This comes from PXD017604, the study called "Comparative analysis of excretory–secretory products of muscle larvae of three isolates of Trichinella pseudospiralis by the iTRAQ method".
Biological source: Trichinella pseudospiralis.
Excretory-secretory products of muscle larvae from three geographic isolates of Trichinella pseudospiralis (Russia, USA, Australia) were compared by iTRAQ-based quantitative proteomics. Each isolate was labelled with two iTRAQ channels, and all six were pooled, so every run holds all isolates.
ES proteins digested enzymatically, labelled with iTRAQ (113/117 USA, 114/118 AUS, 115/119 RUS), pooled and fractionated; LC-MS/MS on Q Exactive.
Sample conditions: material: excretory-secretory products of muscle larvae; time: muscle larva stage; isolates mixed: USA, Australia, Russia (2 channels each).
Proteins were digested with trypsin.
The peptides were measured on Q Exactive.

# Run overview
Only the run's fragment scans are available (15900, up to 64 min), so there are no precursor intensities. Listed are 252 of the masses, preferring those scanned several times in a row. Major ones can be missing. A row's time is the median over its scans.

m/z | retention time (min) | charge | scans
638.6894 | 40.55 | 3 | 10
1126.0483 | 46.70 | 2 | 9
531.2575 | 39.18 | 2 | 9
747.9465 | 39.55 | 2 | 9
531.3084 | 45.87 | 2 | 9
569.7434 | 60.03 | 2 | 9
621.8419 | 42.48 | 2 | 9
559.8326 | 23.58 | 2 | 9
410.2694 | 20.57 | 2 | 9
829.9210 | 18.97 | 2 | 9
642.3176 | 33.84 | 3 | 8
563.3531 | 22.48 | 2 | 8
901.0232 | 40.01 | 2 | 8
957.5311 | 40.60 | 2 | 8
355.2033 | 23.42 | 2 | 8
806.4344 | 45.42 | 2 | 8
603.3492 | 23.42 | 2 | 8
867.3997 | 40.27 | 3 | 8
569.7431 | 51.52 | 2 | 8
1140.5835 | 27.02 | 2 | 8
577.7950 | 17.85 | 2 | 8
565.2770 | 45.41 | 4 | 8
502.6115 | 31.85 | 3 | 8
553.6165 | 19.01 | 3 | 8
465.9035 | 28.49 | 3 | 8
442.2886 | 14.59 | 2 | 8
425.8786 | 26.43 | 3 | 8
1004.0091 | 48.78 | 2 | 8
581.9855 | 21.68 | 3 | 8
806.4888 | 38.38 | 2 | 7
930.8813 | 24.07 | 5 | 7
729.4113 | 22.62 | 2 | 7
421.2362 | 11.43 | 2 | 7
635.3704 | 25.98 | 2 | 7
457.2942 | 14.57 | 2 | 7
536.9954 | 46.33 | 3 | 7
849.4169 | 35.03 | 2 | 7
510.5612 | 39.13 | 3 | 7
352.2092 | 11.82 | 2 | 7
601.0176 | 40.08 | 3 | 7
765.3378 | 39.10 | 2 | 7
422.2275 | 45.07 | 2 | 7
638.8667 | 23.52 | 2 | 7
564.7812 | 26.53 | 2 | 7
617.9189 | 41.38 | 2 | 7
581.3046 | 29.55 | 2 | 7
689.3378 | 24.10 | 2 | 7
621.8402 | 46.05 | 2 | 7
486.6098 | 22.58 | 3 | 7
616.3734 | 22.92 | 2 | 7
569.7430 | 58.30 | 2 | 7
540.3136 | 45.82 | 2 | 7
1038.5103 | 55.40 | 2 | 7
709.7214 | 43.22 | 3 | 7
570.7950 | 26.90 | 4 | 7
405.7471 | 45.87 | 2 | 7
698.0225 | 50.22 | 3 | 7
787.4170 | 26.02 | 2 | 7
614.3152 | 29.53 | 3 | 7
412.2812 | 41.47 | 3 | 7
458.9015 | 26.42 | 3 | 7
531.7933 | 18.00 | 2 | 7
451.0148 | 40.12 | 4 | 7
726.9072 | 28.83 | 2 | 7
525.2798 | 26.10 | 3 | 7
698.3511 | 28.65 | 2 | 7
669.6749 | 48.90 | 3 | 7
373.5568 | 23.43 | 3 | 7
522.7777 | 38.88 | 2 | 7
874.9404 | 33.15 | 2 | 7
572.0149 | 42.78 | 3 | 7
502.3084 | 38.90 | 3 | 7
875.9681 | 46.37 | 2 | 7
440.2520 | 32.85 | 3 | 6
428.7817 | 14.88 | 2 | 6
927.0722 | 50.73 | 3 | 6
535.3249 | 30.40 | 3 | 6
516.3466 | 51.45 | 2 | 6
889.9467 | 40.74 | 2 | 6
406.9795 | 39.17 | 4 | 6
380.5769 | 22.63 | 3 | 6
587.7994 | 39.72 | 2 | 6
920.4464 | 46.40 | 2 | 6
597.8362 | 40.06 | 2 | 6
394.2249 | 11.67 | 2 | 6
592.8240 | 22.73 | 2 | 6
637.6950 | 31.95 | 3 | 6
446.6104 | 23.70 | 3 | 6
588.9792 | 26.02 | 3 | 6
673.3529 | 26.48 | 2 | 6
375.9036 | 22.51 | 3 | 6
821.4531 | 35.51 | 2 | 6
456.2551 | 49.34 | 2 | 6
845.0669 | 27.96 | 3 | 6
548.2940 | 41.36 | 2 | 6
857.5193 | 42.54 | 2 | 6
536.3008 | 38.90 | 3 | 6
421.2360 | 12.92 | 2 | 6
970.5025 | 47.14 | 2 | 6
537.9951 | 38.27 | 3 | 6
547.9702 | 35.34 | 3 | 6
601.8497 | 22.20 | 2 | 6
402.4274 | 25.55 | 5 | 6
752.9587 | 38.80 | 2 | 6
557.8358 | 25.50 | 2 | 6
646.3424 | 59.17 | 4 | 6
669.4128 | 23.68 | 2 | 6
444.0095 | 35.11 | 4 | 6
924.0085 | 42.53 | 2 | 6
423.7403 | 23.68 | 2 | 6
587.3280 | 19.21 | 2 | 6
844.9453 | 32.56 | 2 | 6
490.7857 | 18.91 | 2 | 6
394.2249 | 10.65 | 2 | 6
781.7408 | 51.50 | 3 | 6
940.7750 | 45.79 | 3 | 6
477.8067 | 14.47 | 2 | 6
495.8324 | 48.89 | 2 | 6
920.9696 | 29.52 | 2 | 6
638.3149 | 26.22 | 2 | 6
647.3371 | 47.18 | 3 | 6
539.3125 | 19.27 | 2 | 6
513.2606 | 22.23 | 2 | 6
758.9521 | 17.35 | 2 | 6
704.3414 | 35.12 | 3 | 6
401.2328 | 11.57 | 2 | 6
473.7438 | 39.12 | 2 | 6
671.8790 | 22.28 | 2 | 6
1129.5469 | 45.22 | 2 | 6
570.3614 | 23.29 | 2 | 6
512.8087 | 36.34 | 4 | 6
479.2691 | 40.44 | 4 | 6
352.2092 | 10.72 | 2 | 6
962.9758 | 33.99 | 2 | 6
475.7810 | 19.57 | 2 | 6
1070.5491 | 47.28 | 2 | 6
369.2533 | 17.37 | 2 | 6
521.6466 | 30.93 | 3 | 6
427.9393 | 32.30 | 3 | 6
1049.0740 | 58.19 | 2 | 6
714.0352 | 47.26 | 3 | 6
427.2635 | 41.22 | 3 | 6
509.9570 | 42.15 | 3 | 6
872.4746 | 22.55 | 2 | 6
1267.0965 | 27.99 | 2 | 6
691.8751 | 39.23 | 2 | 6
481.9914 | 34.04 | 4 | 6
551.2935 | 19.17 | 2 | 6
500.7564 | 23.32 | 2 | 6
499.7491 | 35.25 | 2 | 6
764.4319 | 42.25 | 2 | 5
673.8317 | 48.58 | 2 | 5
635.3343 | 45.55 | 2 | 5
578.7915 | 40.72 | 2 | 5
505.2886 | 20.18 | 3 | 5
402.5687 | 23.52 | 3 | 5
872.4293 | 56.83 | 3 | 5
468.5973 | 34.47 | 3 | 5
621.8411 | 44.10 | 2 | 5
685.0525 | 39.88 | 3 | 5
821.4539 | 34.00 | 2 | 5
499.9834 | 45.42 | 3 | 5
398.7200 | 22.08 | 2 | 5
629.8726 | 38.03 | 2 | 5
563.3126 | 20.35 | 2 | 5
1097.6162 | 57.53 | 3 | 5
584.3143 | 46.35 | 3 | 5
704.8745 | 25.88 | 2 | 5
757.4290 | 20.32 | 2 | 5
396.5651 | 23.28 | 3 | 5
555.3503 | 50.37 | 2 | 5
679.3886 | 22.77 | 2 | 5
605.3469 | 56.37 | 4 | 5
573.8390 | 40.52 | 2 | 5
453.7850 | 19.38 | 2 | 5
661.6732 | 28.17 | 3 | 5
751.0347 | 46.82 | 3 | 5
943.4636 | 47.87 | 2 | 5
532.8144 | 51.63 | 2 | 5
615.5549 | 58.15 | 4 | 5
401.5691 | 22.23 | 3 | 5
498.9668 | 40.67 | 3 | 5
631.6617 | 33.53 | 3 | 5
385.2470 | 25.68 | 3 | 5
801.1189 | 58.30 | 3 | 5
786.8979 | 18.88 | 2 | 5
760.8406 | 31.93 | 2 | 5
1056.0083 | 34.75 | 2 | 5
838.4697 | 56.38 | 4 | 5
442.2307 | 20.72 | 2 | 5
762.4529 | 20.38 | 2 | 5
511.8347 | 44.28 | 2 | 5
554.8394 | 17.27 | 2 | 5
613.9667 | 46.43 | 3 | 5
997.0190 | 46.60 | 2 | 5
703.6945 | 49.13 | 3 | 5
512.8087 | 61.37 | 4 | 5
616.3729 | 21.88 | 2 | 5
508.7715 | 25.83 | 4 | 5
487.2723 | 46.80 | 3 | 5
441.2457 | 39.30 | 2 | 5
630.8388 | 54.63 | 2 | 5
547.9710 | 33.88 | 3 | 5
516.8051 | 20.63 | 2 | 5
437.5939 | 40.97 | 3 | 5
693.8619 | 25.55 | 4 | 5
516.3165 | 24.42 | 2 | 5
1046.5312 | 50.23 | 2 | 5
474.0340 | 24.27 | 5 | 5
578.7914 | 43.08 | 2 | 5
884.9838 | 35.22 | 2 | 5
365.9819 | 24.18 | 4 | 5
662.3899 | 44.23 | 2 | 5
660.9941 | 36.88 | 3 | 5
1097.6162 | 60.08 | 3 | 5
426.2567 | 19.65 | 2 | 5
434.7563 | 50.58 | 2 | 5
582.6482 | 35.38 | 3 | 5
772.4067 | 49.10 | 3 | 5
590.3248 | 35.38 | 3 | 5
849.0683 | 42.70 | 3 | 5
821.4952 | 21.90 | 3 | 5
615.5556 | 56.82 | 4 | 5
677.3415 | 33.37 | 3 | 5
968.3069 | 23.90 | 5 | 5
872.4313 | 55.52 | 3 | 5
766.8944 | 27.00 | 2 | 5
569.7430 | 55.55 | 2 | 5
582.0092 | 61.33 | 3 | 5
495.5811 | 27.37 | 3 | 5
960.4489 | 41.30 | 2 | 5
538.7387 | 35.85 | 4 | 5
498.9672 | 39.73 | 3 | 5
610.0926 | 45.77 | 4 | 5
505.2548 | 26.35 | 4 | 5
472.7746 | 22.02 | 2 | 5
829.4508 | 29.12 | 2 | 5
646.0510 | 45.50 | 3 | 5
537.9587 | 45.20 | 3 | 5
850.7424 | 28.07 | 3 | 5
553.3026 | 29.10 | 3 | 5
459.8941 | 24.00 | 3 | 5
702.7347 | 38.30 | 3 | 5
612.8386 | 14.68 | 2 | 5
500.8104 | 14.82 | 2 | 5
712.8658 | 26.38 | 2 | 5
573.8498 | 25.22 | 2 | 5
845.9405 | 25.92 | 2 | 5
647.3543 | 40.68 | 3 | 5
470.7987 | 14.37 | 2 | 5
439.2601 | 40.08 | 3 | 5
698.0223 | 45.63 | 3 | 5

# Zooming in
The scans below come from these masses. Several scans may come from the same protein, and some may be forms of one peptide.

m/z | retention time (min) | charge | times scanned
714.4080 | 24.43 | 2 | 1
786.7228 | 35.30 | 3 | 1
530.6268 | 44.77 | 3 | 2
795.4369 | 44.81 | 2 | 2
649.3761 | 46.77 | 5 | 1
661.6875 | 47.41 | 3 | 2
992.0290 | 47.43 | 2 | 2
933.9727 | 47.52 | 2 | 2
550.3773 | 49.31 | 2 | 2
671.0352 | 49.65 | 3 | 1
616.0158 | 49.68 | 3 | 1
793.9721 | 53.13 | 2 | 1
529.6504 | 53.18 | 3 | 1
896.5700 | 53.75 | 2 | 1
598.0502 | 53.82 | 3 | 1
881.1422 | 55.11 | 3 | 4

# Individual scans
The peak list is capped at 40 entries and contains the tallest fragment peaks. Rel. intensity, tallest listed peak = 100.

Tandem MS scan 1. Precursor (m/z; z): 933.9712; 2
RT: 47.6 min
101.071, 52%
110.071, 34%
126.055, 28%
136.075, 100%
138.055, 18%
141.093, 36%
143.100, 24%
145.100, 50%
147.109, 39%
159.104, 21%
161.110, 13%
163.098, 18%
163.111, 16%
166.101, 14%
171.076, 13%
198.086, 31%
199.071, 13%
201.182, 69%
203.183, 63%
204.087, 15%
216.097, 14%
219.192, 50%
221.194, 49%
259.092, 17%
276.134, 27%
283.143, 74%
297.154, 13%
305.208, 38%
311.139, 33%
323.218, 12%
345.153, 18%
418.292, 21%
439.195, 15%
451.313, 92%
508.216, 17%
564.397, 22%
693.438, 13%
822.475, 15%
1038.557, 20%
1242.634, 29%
Identified fragments:
136.08,imm(Y)
451.31,y1
283.14,a2
101.07,imm(Q)
305.21,tag ion
311.14,b2
1242.63,y8
564.40,y2
1038.56,y6
508.22,b4-H2O
439.20,b3
822.48,y4
693.44,y3
Peptide candidates:
1. YFQSVGFSEEEIK[+304.2054]	very high, 99%

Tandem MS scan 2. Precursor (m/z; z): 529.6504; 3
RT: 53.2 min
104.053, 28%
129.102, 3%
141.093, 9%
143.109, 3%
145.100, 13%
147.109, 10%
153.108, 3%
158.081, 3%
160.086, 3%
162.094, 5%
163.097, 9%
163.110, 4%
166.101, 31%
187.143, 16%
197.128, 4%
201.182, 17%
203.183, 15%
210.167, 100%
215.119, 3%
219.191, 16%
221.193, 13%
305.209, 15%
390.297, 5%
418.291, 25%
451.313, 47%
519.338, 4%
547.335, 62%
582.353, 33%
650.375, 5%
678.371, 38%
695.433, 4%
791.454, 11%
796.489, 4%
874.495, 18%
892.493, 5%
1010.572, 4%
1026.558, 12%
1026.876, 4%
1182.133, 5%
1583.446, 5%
Identified fragments:
547.34,b2
451.31,y1
678.37,b3
582.35,y2
104.05,imm(M)
418.29,b1
874.50,b5-H2O
305.21,tag ion
791.45,b4
892.49,b5
650.38,a3
390.30,a1
695.43,y3
519.34,a2
Peptide candidates:
1. [+304.2054]-IEMLTIMK[+304.2054]	very high, 99%

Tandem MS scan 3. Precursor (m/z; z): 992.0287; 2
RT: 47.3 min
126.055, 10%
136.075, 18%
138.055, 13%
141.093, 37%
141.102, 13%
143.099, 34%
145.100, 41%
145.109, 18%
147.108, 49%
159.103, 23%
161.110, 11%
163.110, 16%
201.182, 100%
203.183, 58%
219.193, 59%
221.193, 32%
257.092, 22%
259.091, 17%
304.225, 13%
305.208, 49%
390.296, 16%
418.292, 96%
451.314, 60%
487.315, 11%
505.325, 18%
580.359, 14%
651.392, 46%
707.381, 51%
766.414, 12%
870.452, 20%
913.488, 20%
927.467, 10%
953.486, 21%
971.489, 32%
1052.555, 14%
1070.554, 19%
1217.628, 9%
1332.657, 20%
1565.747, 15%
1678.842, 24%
Identified fragments:
418.29,b1
451.31,y1
707.38,b4
305.21,tag ion
651.39,y3
971.49,b6
953.49,b6-H2O
1332.66,b9
870.45,b5
913.49,y5
1070.55,b7
505.33,b2
136.08,imm(Y)
390.30,a1
1565.75,y11
580.36,y2
1052.56,b7-H2O
766.41,y4
487.32,b2-H2O
1217.63,b8
Peptide candidates:
1. [+304.2054]-ISSDYTVFDAEK[+304.2054]	very high, 99%

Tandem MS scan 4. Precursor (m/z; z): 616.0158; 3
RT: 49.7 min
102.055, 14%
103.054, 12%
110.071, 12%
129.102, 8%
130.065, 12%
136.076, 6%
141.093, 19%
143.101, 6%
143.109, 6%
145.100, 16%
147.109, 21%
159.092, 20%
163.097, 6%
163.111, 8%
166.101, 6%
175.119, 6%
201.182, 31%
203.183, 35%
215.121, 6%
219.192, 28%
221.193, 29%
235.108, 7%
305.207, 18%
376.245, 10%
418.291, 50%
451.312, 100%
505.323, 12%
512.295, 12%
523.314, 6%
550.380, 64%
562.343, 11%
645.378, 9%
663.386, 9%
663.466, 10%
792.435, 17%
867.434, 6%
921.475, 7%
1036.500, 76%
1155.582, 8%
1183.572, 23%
Identified fragments:
451.31,y1
1036.50,b7
550.38,y2
418.29,b1
1183.57,b8
305.21,tag ion
792.44,b5
102.06,imm(E)
505.32,b2
562.34,b3
663.47,y3
663.39,b4
645.38,b4-H2O
921.48,b6
Peptide candidates:
1. [+304.2054]-LSGTEEDFLVK[+304.2054]	very high, 99%

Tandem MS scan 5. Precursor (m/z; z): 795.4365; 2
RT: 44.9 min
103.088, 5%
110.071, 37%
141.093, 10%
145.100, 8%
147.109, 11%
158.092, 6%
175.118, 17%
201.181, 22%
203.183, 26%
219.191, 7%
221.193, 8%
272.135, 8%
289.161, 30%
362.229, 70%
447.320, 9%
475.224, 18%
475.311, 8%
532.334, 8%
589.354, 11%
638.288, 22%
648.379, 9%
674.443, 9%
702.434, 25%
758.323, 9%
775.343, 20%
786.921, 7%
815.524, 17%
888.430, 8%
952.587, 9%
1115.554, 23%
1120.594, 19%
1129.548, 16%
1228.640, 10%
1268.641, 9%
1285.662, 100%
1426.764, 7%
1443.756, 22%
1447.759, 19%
Identified fragments:
362.23,b1
110.07,imm(H)
289.16,y2
702.43,b5
1115.55,y10
638.29,y5
775.34,y6
475.22,y4
175.12,y1
815.52,b6
589.35,b4
1228.64,y11
758.32,y6-NH3
952.59,b7
674.44,a5
447.32,a2
272.14,y2-NH3
888.43,y7
475.31,b2
532.33,b3
786.92,precursor-NH3^2
158.09,y1-NH3
Peptide candidates:
1. [+304.2054]-GLGGLLHYGENR	very high, 99%

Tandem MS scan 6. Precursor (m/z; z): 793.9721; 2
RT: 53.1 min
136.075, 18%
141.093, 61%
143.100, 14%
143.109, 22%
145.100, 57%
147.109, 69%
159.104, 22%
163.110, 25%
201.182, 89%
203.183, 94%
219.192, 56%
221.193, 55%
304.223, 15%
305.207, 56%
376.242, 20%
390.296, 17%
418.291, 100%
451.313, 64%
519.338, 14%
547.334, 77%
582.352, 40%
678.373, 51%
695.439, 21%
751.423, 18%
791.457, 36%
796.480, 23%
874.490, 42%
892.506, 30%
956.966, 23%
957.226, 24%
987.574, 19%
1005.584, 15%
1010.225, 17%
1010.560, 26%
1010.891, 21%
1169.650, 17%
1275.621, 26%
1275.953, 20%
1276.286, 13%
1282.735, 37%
The same neutral mass as scan 2, in a different charge state and at about the same time. Recurring here: that scan's b1, b2, b3, b4, b5, y1, y2 and y3.
Identified fragments:
418.29,b1
547.33,b2
451.31,y1
305.21,tag ion
678.37,b3
874.49,b5-H2O
582.35,y2
791.46,b4
892.51,b5
796.48,y4
695.44,y3
987.57,b6-H2O
390.30,a1
1169.65,y7
1005.58,b6
519.34,a2
Peptide candidates:
1. [+304.2054]-IEMLTIMK[+304.2054]	very high, 99%

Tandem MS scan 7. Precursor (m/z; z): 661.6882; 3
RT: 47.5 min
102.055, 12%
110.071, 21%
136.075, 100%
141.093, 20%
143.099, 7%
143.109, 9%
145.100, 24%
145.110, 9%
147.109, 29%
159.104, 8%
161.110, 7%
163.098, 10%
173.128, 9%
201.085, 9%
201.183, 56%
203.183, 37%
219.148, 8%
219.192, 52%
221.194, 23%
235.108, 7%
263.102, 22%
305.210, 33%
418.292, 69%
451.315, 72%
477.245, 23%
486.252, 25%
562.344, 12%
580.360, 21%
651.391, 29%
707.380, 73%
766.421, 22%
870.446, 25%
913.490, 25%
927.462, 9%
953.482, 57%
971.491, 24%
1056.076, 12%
The same neutral mass as scan 3, in a different charge state and at about the same time. The peaks in common include that scan's b4, b5, b6, y1, y2, y3, y4 and y5.
Identified fragments:
136.08,imm(Y)
707.38,b4
451.32,y1
418.29,b1
953.48,b6-H2O
305.21,tag ion
651.39,y3
913.49,y5
870.45,b5
971.49,b6
766.42,y4
263.10,internal FD
580.36,y2
562.34,y2-H2O
102.06,imm(E)
201.09,internal AE
235.11,internal FD-CO
Peptide candidates:
1. [+304.2054]-ISSDYTVFDAEK[+304.2054]	very high, 99%

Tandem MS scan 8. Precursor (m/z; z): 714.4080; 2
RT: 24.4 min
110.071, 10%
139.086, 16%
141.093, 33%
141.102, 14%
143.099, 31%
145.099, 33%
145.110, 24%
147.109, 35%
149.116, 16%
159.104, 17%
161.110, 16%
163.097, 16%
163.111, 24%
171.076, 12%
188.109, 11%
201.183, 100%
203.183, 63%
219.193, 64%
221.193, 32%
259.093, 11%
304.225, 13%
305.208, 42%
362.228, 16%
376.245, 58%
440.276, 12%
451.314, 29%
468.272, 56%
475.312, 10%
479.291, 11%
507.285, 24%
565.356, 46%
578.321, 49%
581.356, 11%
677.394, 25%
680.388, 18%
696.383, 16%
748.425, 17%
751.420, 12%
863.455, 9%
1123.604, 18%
Identified fragments:
376.25,b1
578.32,b3
565.36,y2
305.21,tag ion
451.31,y1
677.39,b4
507.29,b2
680.39,y3
748.43,b5
751.42,y4
479.29,a2
863.46,b6
Peptide candidates:
1. [+304.2054]-AMAVAN[+0.9840]NK[+304.2054]	very high, 99%

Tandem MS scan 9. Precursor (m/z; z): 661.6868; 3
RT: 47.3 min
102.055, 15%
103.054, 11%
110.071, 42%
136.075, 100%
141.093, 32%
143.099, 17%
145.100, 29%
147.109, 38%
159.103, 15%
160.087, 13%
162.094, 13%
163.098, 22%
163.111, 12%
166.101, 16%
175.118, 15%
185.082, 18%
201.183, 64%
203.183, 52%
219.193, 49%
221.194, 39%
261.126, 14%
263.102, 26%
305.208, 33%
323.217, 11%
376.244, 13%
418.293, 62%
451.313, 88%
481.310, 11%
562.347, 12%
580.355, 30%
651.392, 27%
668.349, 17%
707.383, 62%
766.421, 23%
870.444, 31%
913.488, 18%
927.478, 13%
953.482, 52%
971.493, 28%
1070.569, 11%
Same precursor as scan 7 and at about the same time. Recurring here: that scan's b4, b5, b6, y1, y2, y3, y4 and y5.
Identified fragments:
136.08,imm(Y)
451.31,y1
418.29,b1
707.38,b4
953.48,b6-H2O
305.21,tag ion
870.44,b5
580.36,y2
971.49,b6
651.39,y3
263.10,internal FD
766.42,y4
913.49,y5
102.06,imm(E)
562.35,y2-H2O
1070.57,b7
Peptide candidates:
1. [+304.2054]-ISSDYTVFDAEK[+304.2054]	very high, 99%

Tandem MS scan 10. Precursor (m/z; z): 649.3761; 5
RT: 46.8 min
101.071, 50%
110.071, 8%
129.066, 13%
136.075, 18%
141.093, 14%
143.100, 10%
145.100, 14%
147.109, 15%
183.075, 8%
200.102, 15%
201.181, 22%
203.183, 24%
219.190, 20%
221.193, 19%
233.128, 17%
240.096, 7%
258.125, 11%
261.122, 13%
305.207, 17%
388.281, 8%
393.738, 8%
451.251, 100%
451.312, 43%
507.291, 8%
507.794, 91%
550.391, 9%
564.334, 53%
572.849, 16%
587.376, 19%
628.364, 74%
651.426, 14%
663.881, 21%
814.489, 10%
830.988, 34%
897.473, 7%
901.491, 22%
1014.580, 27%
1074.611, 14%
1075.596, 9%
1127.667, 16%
Identified fragments:
451.25,b5^2
507.79,b6^2
628.36,b8^2
564.33,b7^2
101.07,imm(Q)
451.31,y1
830.99,y9^2
1014.58,b6
901.49,b5
663.88,b9^2
587.38,internal PGK[+304.2054]
136.08,imm(Y)
233.13,internal PY-CO
1127.67,b7
200.10,internal QA
1074.61,y6
651.43,y3
261.12,internal PY
814.49,y4
393.74,b4^2
Peptide candidates:
1. [+304.2054]-RPLN[+0.9840]DLIQAQQPGK[+304.2054]PYYTVK[+304.2054]	high, 95%

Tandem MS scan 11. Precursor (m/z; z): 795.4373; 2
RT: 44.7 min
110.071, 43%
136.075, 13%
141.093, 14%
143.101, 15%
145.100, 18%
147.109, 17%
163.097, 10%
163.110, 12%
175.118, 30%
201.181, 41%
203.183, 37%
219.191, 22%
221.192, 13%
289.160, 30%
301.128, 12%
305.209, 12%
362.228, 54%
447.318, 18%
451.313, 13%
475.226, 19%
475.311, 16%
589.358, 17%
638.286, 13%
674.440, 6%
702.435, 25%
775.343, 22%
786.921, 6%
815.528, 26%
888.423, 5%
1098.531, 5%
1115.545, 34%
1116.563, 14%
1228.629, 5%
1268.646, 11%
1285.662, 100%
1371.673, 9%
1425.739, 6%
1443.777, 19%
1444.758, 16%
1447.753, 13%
The same precursor as scan 5 and at about the same time. Shared peaks include that scan's y1, y2, y4, y5, y6, y7, y10 and y11.
Identified fragments:
362.23,b1
110.07,imm(H)
1115.55,y10
175.12,y1
289.16,y2
815.53,b6
702.44,b5
775.34,y6
475.23,y4
447.32,a2
589.36,b4
475.31,b2
638.29,y5
136.08,imm(Y)
301.13,internal HY
305.21,tag ion
786.92,precursor-NH3^2
888.42,y7
1228.63,y11
1098.53,y10-NH3
Peptide candidates:
1. [+304.2054]-GLGGLLHYGENR	very high, 99%

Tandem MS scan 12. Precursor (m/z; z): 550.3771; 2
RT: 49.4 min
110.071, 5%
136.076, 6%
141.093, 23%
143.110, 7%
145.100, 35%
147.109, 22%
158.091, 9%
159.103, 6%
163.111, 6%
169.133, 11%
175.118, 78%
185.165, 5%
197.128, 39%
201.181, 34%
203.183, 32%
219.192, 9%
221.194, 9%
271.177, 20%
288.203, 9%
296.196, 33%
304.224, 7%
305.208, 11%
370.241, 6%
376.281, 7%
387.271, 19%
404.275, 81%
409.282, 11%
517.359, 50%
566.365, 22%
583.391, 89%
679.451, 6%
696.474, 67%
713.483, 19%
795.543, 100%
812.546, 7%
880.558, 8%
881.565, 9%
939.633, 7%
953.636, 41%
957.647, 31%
Identified fragments:
583.39,y5
404.28,b1
175.12,y1
696.47,y6
517.36,b2
197.13,internal PV
296.20,internal PVV
566.37,y5-NH3
271.18,y2-NH3
387.27,y3
713.48,b4
169.13,internal PV-CO
409.28,internal IPVV
158.09,y1-NH3
288.20,y2
376.28,a1
812.55,b5
679.45,y6-NH3
370.24,y3-NH3
Peptide candidates:
1. [+304.2054]-VIPVVLR	moderate, 80%

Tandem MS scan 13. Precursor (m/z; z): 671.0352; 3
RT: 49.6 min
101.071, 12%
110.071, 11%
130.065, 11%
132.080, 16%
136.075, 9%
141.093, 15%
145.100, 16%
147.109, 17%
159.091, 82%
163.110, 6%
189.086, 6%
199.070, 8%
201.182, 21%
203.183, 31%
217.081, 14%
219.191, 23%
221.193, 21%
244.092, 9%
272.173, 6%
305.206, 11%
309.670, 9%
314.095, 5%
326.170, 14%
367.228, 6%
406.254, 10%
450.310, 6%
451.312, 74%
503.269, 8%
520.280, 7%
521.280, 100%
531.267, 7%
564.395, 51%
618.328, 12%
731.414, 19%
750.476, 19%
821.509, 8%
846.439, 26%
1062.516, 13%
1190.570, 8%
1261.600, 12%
Identified fragments:
521.28,b2
159.09,imm(W)
451.31,y1
564.40,y2
846.44,b5
750.48,y3
731.41,b4
1062.52,b7
618.33,b3
101.07,imm(Q)
1261.60,b9
305.21,tag ion
406.25,b1
244.09,internal DQ
503.27,b2-H2O
821.51,y4
1190.57,b8
367.23,y3-NH3^2
Peptide candidates:
1. [+304.2054]-TDPLDTDQAWLK[+304.2054]	very high, 99%

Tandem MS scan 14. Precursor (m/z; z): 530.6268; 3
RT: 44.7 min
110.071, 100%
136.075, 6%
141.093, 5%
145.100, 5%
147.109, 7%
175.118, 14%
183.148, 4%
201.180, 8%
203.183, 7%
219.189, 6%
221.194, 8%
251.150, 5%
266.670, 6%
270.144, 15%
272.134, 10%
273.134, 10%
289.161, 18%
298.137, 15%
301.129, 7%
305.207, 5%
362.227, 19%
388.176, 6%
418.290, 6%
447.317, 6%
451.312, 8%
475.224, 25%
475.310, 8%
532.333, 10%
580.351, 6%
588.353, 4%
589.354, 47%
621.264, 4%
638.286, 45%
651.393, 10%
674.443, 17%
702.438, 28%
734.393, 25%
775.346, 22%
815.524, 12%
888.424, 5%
Same neutral mass as scan 5, at another charge and at about the same time. Recurring here: that scan's b5, b6, y1, y2, y4, y5, y6 and y7.
Identified fragments:
110.07,imm(H)
589.35,b4
638.29,y5
702.44,b5
475.22,y4
775.35,y6
362.23,b1
289.16,y2
674.44,a5
175.12,y1
815.52,b6
532.33,b3
273.13,internal HY-CO
272.13,y2-NH3
475.31,b2
301.13,internal HY
447.32,a2
136.08,imm(Y)
388.18,y6^2
251.15,internal LH
888.42,y7
621.26,y5-NH3
Peptide candidates:
1. [+304.2054]-GLGGLLHYGENR	very high, 99%

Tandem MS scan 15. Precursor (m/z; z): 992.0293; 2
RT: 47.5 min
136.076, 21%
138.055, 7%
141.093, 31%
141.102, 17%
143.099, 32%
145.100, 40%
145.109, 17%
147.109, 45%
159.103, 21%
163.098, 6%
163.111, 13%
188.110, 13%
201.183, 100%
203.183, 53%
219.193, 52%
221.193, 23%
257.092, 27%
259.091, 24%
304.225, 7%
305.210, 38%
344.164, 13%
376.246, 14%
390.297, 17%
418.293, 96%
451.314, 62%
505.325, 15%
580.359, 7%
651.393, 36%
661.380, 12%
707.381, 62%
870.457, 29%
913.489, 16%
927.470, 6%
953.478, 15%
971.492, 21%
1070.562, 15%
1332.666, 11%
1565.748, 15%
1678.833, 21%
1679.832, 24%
Same precursor as scan 3 and at about the same time. The peaks in common include scan 3's b6, b7, b9, y1, y2, y3, y5 and y11.
Identified fragments:
418.29,b1
451.31,y1
707.38,b4
305.21,tag ion
651.39,y3
870.46,b5
971.49,b6
136.08,imm(Y)
390.30,a1
913.49,y5
953.48,b6-H2O
1070.56,b7
505.33,b2
1565.75,y11
1332.67,b9
580.36,y2
Peptide candidates:
1. [+304.2054]-ISSDYTVFDAEK[+304.2054]	very high, 99%

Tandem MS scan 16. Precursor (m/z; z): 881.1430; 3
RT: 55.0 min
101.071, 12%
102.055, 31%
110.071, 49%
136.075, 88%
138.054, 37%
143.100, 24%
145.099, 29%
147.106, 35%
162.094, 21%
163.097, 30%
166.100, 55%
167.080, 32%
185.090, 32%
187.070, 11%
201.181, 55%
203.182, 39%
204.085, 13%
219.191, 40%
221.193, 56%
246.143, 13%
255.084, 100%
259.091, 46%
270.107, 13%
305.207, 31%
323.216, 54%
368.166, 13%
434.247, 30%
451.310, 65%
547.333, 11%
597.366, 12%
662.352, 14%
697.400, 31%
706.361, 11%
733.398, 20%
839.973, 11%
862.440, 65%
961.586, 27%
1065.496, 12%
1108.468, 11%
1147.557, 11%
Identified fragments: no assignments
Peptide candidates: no confident match

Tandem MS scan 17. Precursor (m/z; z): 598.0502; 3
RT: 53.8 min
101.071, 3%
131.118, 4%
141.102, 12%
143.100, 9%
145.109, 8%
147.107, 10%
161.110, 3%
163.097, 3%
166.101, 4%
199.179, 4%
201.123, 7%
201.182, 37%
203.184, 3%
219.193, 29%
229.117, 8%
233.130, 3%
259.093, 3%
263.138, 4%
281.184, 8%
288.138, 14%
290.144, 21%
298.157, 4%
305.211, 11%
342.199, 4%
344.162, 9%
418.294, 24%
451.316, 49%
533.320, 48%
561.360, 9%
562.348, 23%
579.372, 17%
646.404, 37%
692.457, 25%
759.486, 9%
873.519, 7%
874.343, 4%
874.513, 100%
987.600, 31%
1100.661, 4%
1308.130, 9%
Identified fragments:
874.51,b5
451.32,y1
533.32,b2
646.40,b3
987.60,b6
692.46,y3
418.29,b1
562.35,y2-NH3
579.37,y2
305.21,tag ion
759.49,b4
561.36,y2-H2O
229.12,internal DL
201.12,internal DL-CO
342.20,internal DLL
101.07,imm(Q)
Peptide candidates:
1. [+304.2054]-IDLLDLILQK[+304.2054]	very high, 99%

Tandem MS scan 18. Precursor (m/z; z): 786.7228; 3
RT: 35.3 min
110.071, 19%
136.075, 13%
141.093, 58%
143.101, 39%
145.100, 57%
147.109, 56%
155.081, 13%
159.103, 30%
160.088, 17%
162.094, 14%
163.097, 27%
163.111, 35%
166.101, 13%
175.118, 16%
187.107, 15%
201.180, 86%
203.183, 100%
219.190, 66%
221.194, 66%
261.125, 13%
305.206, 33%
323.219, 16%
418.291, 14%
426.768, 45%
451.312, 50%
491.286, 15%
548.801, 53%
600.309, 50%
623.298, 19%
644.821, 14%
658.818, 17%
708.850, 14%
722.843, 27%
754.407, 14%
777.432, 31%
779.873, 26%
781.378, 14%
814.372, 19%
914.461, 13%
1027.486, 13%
Identified fragments:
548.80,b4^2
600.31,y2
451.31,y1
426.77,b2^2
305.21,tag ion
722.84,b7^2
779.87,b8^2
623.30,b5^2
814.37,b9-H2O^2
658.82,b6^2
491.29,b3^2
914.46,y5
Peptide candidates:
1. [+304.2054]-K[+304.2054]DEDC[+45.9877]AQNSIC[+45.9877]K[+304.2054]	very high, 99%

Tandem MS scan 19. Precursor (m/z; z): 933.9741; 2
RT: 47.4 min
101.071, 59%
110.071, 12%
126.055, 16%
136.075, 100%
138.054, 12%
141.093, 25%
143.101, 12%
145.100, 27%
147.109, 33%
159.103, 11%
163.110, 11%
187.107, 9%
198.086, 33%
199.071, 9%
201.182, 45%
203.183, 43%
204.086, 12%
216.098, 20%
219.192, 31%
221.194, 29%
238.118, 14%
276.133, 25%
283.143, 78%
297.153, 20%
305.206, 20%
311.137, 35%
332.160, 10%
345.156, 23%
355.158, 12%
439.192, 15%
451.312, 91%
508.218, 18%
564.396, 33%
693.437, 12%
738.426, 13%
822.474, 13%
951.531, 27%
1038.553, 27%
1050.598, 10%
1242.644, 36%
Same precursor as scan 1 and at about the same time. Recurring here: scan 1's b2, b3, y1, y2, y3, y4, y6 and y8.
Identified fragments:
136.08,imm(Y)
451.31,y1
283.14,a2
101.07,imm(Q)
1242.64,y8
311.14,b2
564.40,y2
1038.55,y6
951.53,y5
276.13,internal FQ
305.21,tag ion
508.22,b4-H2O
439.19,b3
822.47,y4
693.44,y3
187.11,internal SV
Peptide candidates:
1. YFQSVGFSEEEIK[+304.2054]	very high, 99%

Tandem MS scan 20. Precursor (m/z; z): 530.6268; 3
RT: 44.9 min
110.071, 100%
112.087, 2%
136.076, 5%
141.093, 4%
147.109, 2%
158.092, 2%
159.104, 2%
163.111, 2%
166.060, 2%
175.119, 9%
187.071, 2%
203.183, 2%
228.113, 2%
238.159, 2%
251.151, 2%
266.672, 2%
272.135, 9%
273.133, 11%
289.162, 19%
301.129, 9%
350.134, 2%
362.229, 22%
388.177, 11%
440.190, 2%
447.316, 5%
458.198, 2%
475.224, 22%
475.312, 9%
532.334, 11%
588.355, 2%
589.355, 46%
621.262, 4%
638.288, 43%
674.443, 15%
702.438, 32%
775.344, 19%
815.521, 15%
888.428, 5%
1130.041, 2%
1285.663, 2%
The same precursor as scan 14 and at about the same time. The peaks in common include that scan's b6, y1, y2, y4, y5, y6, y6^2 and y7.
Identified fragments:
110.07,imm(H)
589.36,b4
638.29,y5
702.44,b5
362.23,b1
475.22,y4
775.34,y6
289.16,y2
674.44,a5
815.52,b6
388.18,y6^2
532.33,b3
273.13,internal HY-CO
175.12,y1
475.31,b2
301.13,internal HY
272.14,y2-NH3
447.32,a2
888.43,y7
136.08,imm(Y)
621.26,y5-NH3
251.15,internal LH
187.07,internal GE
112.09,imm(R-NH3)
158.09,y1-NH3
458.20,y4-NH3
350.13,internal YGE
Peptide candidates:
1. [+304.2054]-GLGGLLHYGENR	very high, 99%

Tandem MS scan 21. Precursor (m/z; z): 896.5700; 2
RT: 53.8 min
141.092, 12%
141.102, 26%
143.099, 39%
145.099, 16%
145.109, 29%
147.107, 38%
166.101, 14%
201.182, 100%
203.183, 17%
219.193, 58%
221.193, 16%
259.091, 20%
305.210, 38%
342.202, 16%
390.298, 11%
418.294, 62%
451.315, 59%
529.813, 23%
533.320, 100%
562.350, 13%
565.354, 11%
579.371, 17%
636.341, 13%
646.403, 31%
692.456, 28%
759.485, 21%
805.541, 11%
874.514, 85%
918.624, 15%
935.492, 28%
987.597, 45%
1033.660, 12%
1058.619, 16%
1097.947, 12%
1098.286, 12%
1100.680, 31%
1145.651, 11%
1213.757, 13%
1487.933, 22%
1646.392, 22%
The same neutral mass as scan 17, in a different charge state and at about the same time. The peaks in common include scan 17's b2, b3, b4, b5, b6, y1, y2 and y3.
Identified fragments:
533.32,b2
874.51,b5
418.29,b1
451.32,y1
987.60,b6
305.21,tag ion
646.40,b3
1100.68,b7
692.46,y3
759.49,b4
579.37,y2
342.20,internal DLL
918.62,y5
562.35,y2-NH3
1213.76,b8
805.54,y4
565.35,y7-NH3^2
390.30,a1
Peptide candidates:
1. [+304.2054]-IDLLDLILQK[+304.2054]	very high, 99%

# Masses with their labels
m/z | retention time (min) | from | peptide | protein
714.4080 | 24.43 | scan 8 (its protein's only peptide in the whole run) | [+304.2054]-AMAVAN[+0.9840]NK[+304.2054] | PRDX2 (rests on one peptide)
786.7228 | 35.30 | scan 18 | [+304.2054]-K[+304.2054]DEDC[+45.9877]AQNSIC[+45.9877]K[+304.2054] | hmu
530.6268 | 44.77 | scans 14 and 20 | [+304.2054]-GLGGLLHYGENR | Nudix hydrolase 6 (A0A0V1ED69)
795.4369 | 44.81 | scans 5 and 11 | [+304.2054]-GLGGLLHYGENR | Nudix hydrolase 6 (A0A0V1ED69)
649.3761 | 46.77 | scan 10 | [+304.2054]-RPLN[+0.9840]DLIQAQQPGK[+304.2054]PYYTVK[+304.2054] | Nudix hydrolase 6 (A0A0V1ED69)
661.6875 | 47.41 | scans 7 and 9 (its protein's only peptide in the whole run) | [+304.2054]-ISSDYTVFDAEK[+304.2054] | PRDX2 (rests on one peptide)
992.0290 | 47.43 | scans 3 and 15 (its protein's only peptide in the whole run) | [+304.2054]-ISSDYTVFDAEK[+304.2054] | PRDX2 (rests on one peptide)
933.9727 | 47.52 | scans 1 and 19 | YFQSVGFSEEEIK[+304.2054] | Nudix hydrolase 6 (A0A0V1ED69)
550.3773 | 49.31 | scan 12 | [+304.2054]-VIPVVLR (uncertain) | Nudix hydrolase 6 (A0A0V1ED69), if the peptide is right
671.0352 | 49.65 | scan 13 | [+304.2054]-TDPLDTDQAWLK[+304.2054] | Nudix hydrolase 6 (A0A0V1ED69)
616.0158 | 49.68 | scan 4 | [+304.2054]-LSGTEEDFLVK[+304.2054] | Nudix hydrolase 6 (A0A0V1ED69)
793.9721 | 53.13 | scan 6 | [+304.2054]-IEMLTIMK[+304.2054] | Nudix hydrolase 6 (A0A0V1ED69)
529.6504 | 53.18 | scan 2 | [+304.2054]-IEMLTIMK[+304.2054] | Nudix hydrolase 6 (A0A0V1ED69)
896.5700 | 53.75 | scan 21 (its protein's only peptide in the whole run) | [+304.2054]-IDLLDLILQK[+304.2054] | Uncharacterized protein (A0A0V1FI91) (rests on one peptide)
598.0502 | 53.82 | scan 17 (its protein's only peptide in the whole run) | [+304.2054]-IDLLDLILQK[+304.2054] | Uncharacterized protein (A0A0V1FI91) (rests on one peptide)
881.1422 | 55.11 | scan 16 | not assigned | -

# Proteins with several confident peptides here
- Scans 1, 2, 4, 5, 6, 10, 11, 13, 14, 19 and 20: 6 peptides of Nudix hydrolase 6 (T4A_12454, A0A0V1ED69). These scans cover residues 103-113, 117-136, 274-285, 299-306, 338-350 and 369-380 of its 497 residues. Scan 12 may belong here too.
- Scans 3, 7, 8, 9 and 15: 2 peptides of thioredoxin-dependent peroxiredoxin (PRDX2, A0A0V0YFM6). These scans cover residues 27-34 and 121-132 of its 206 residues.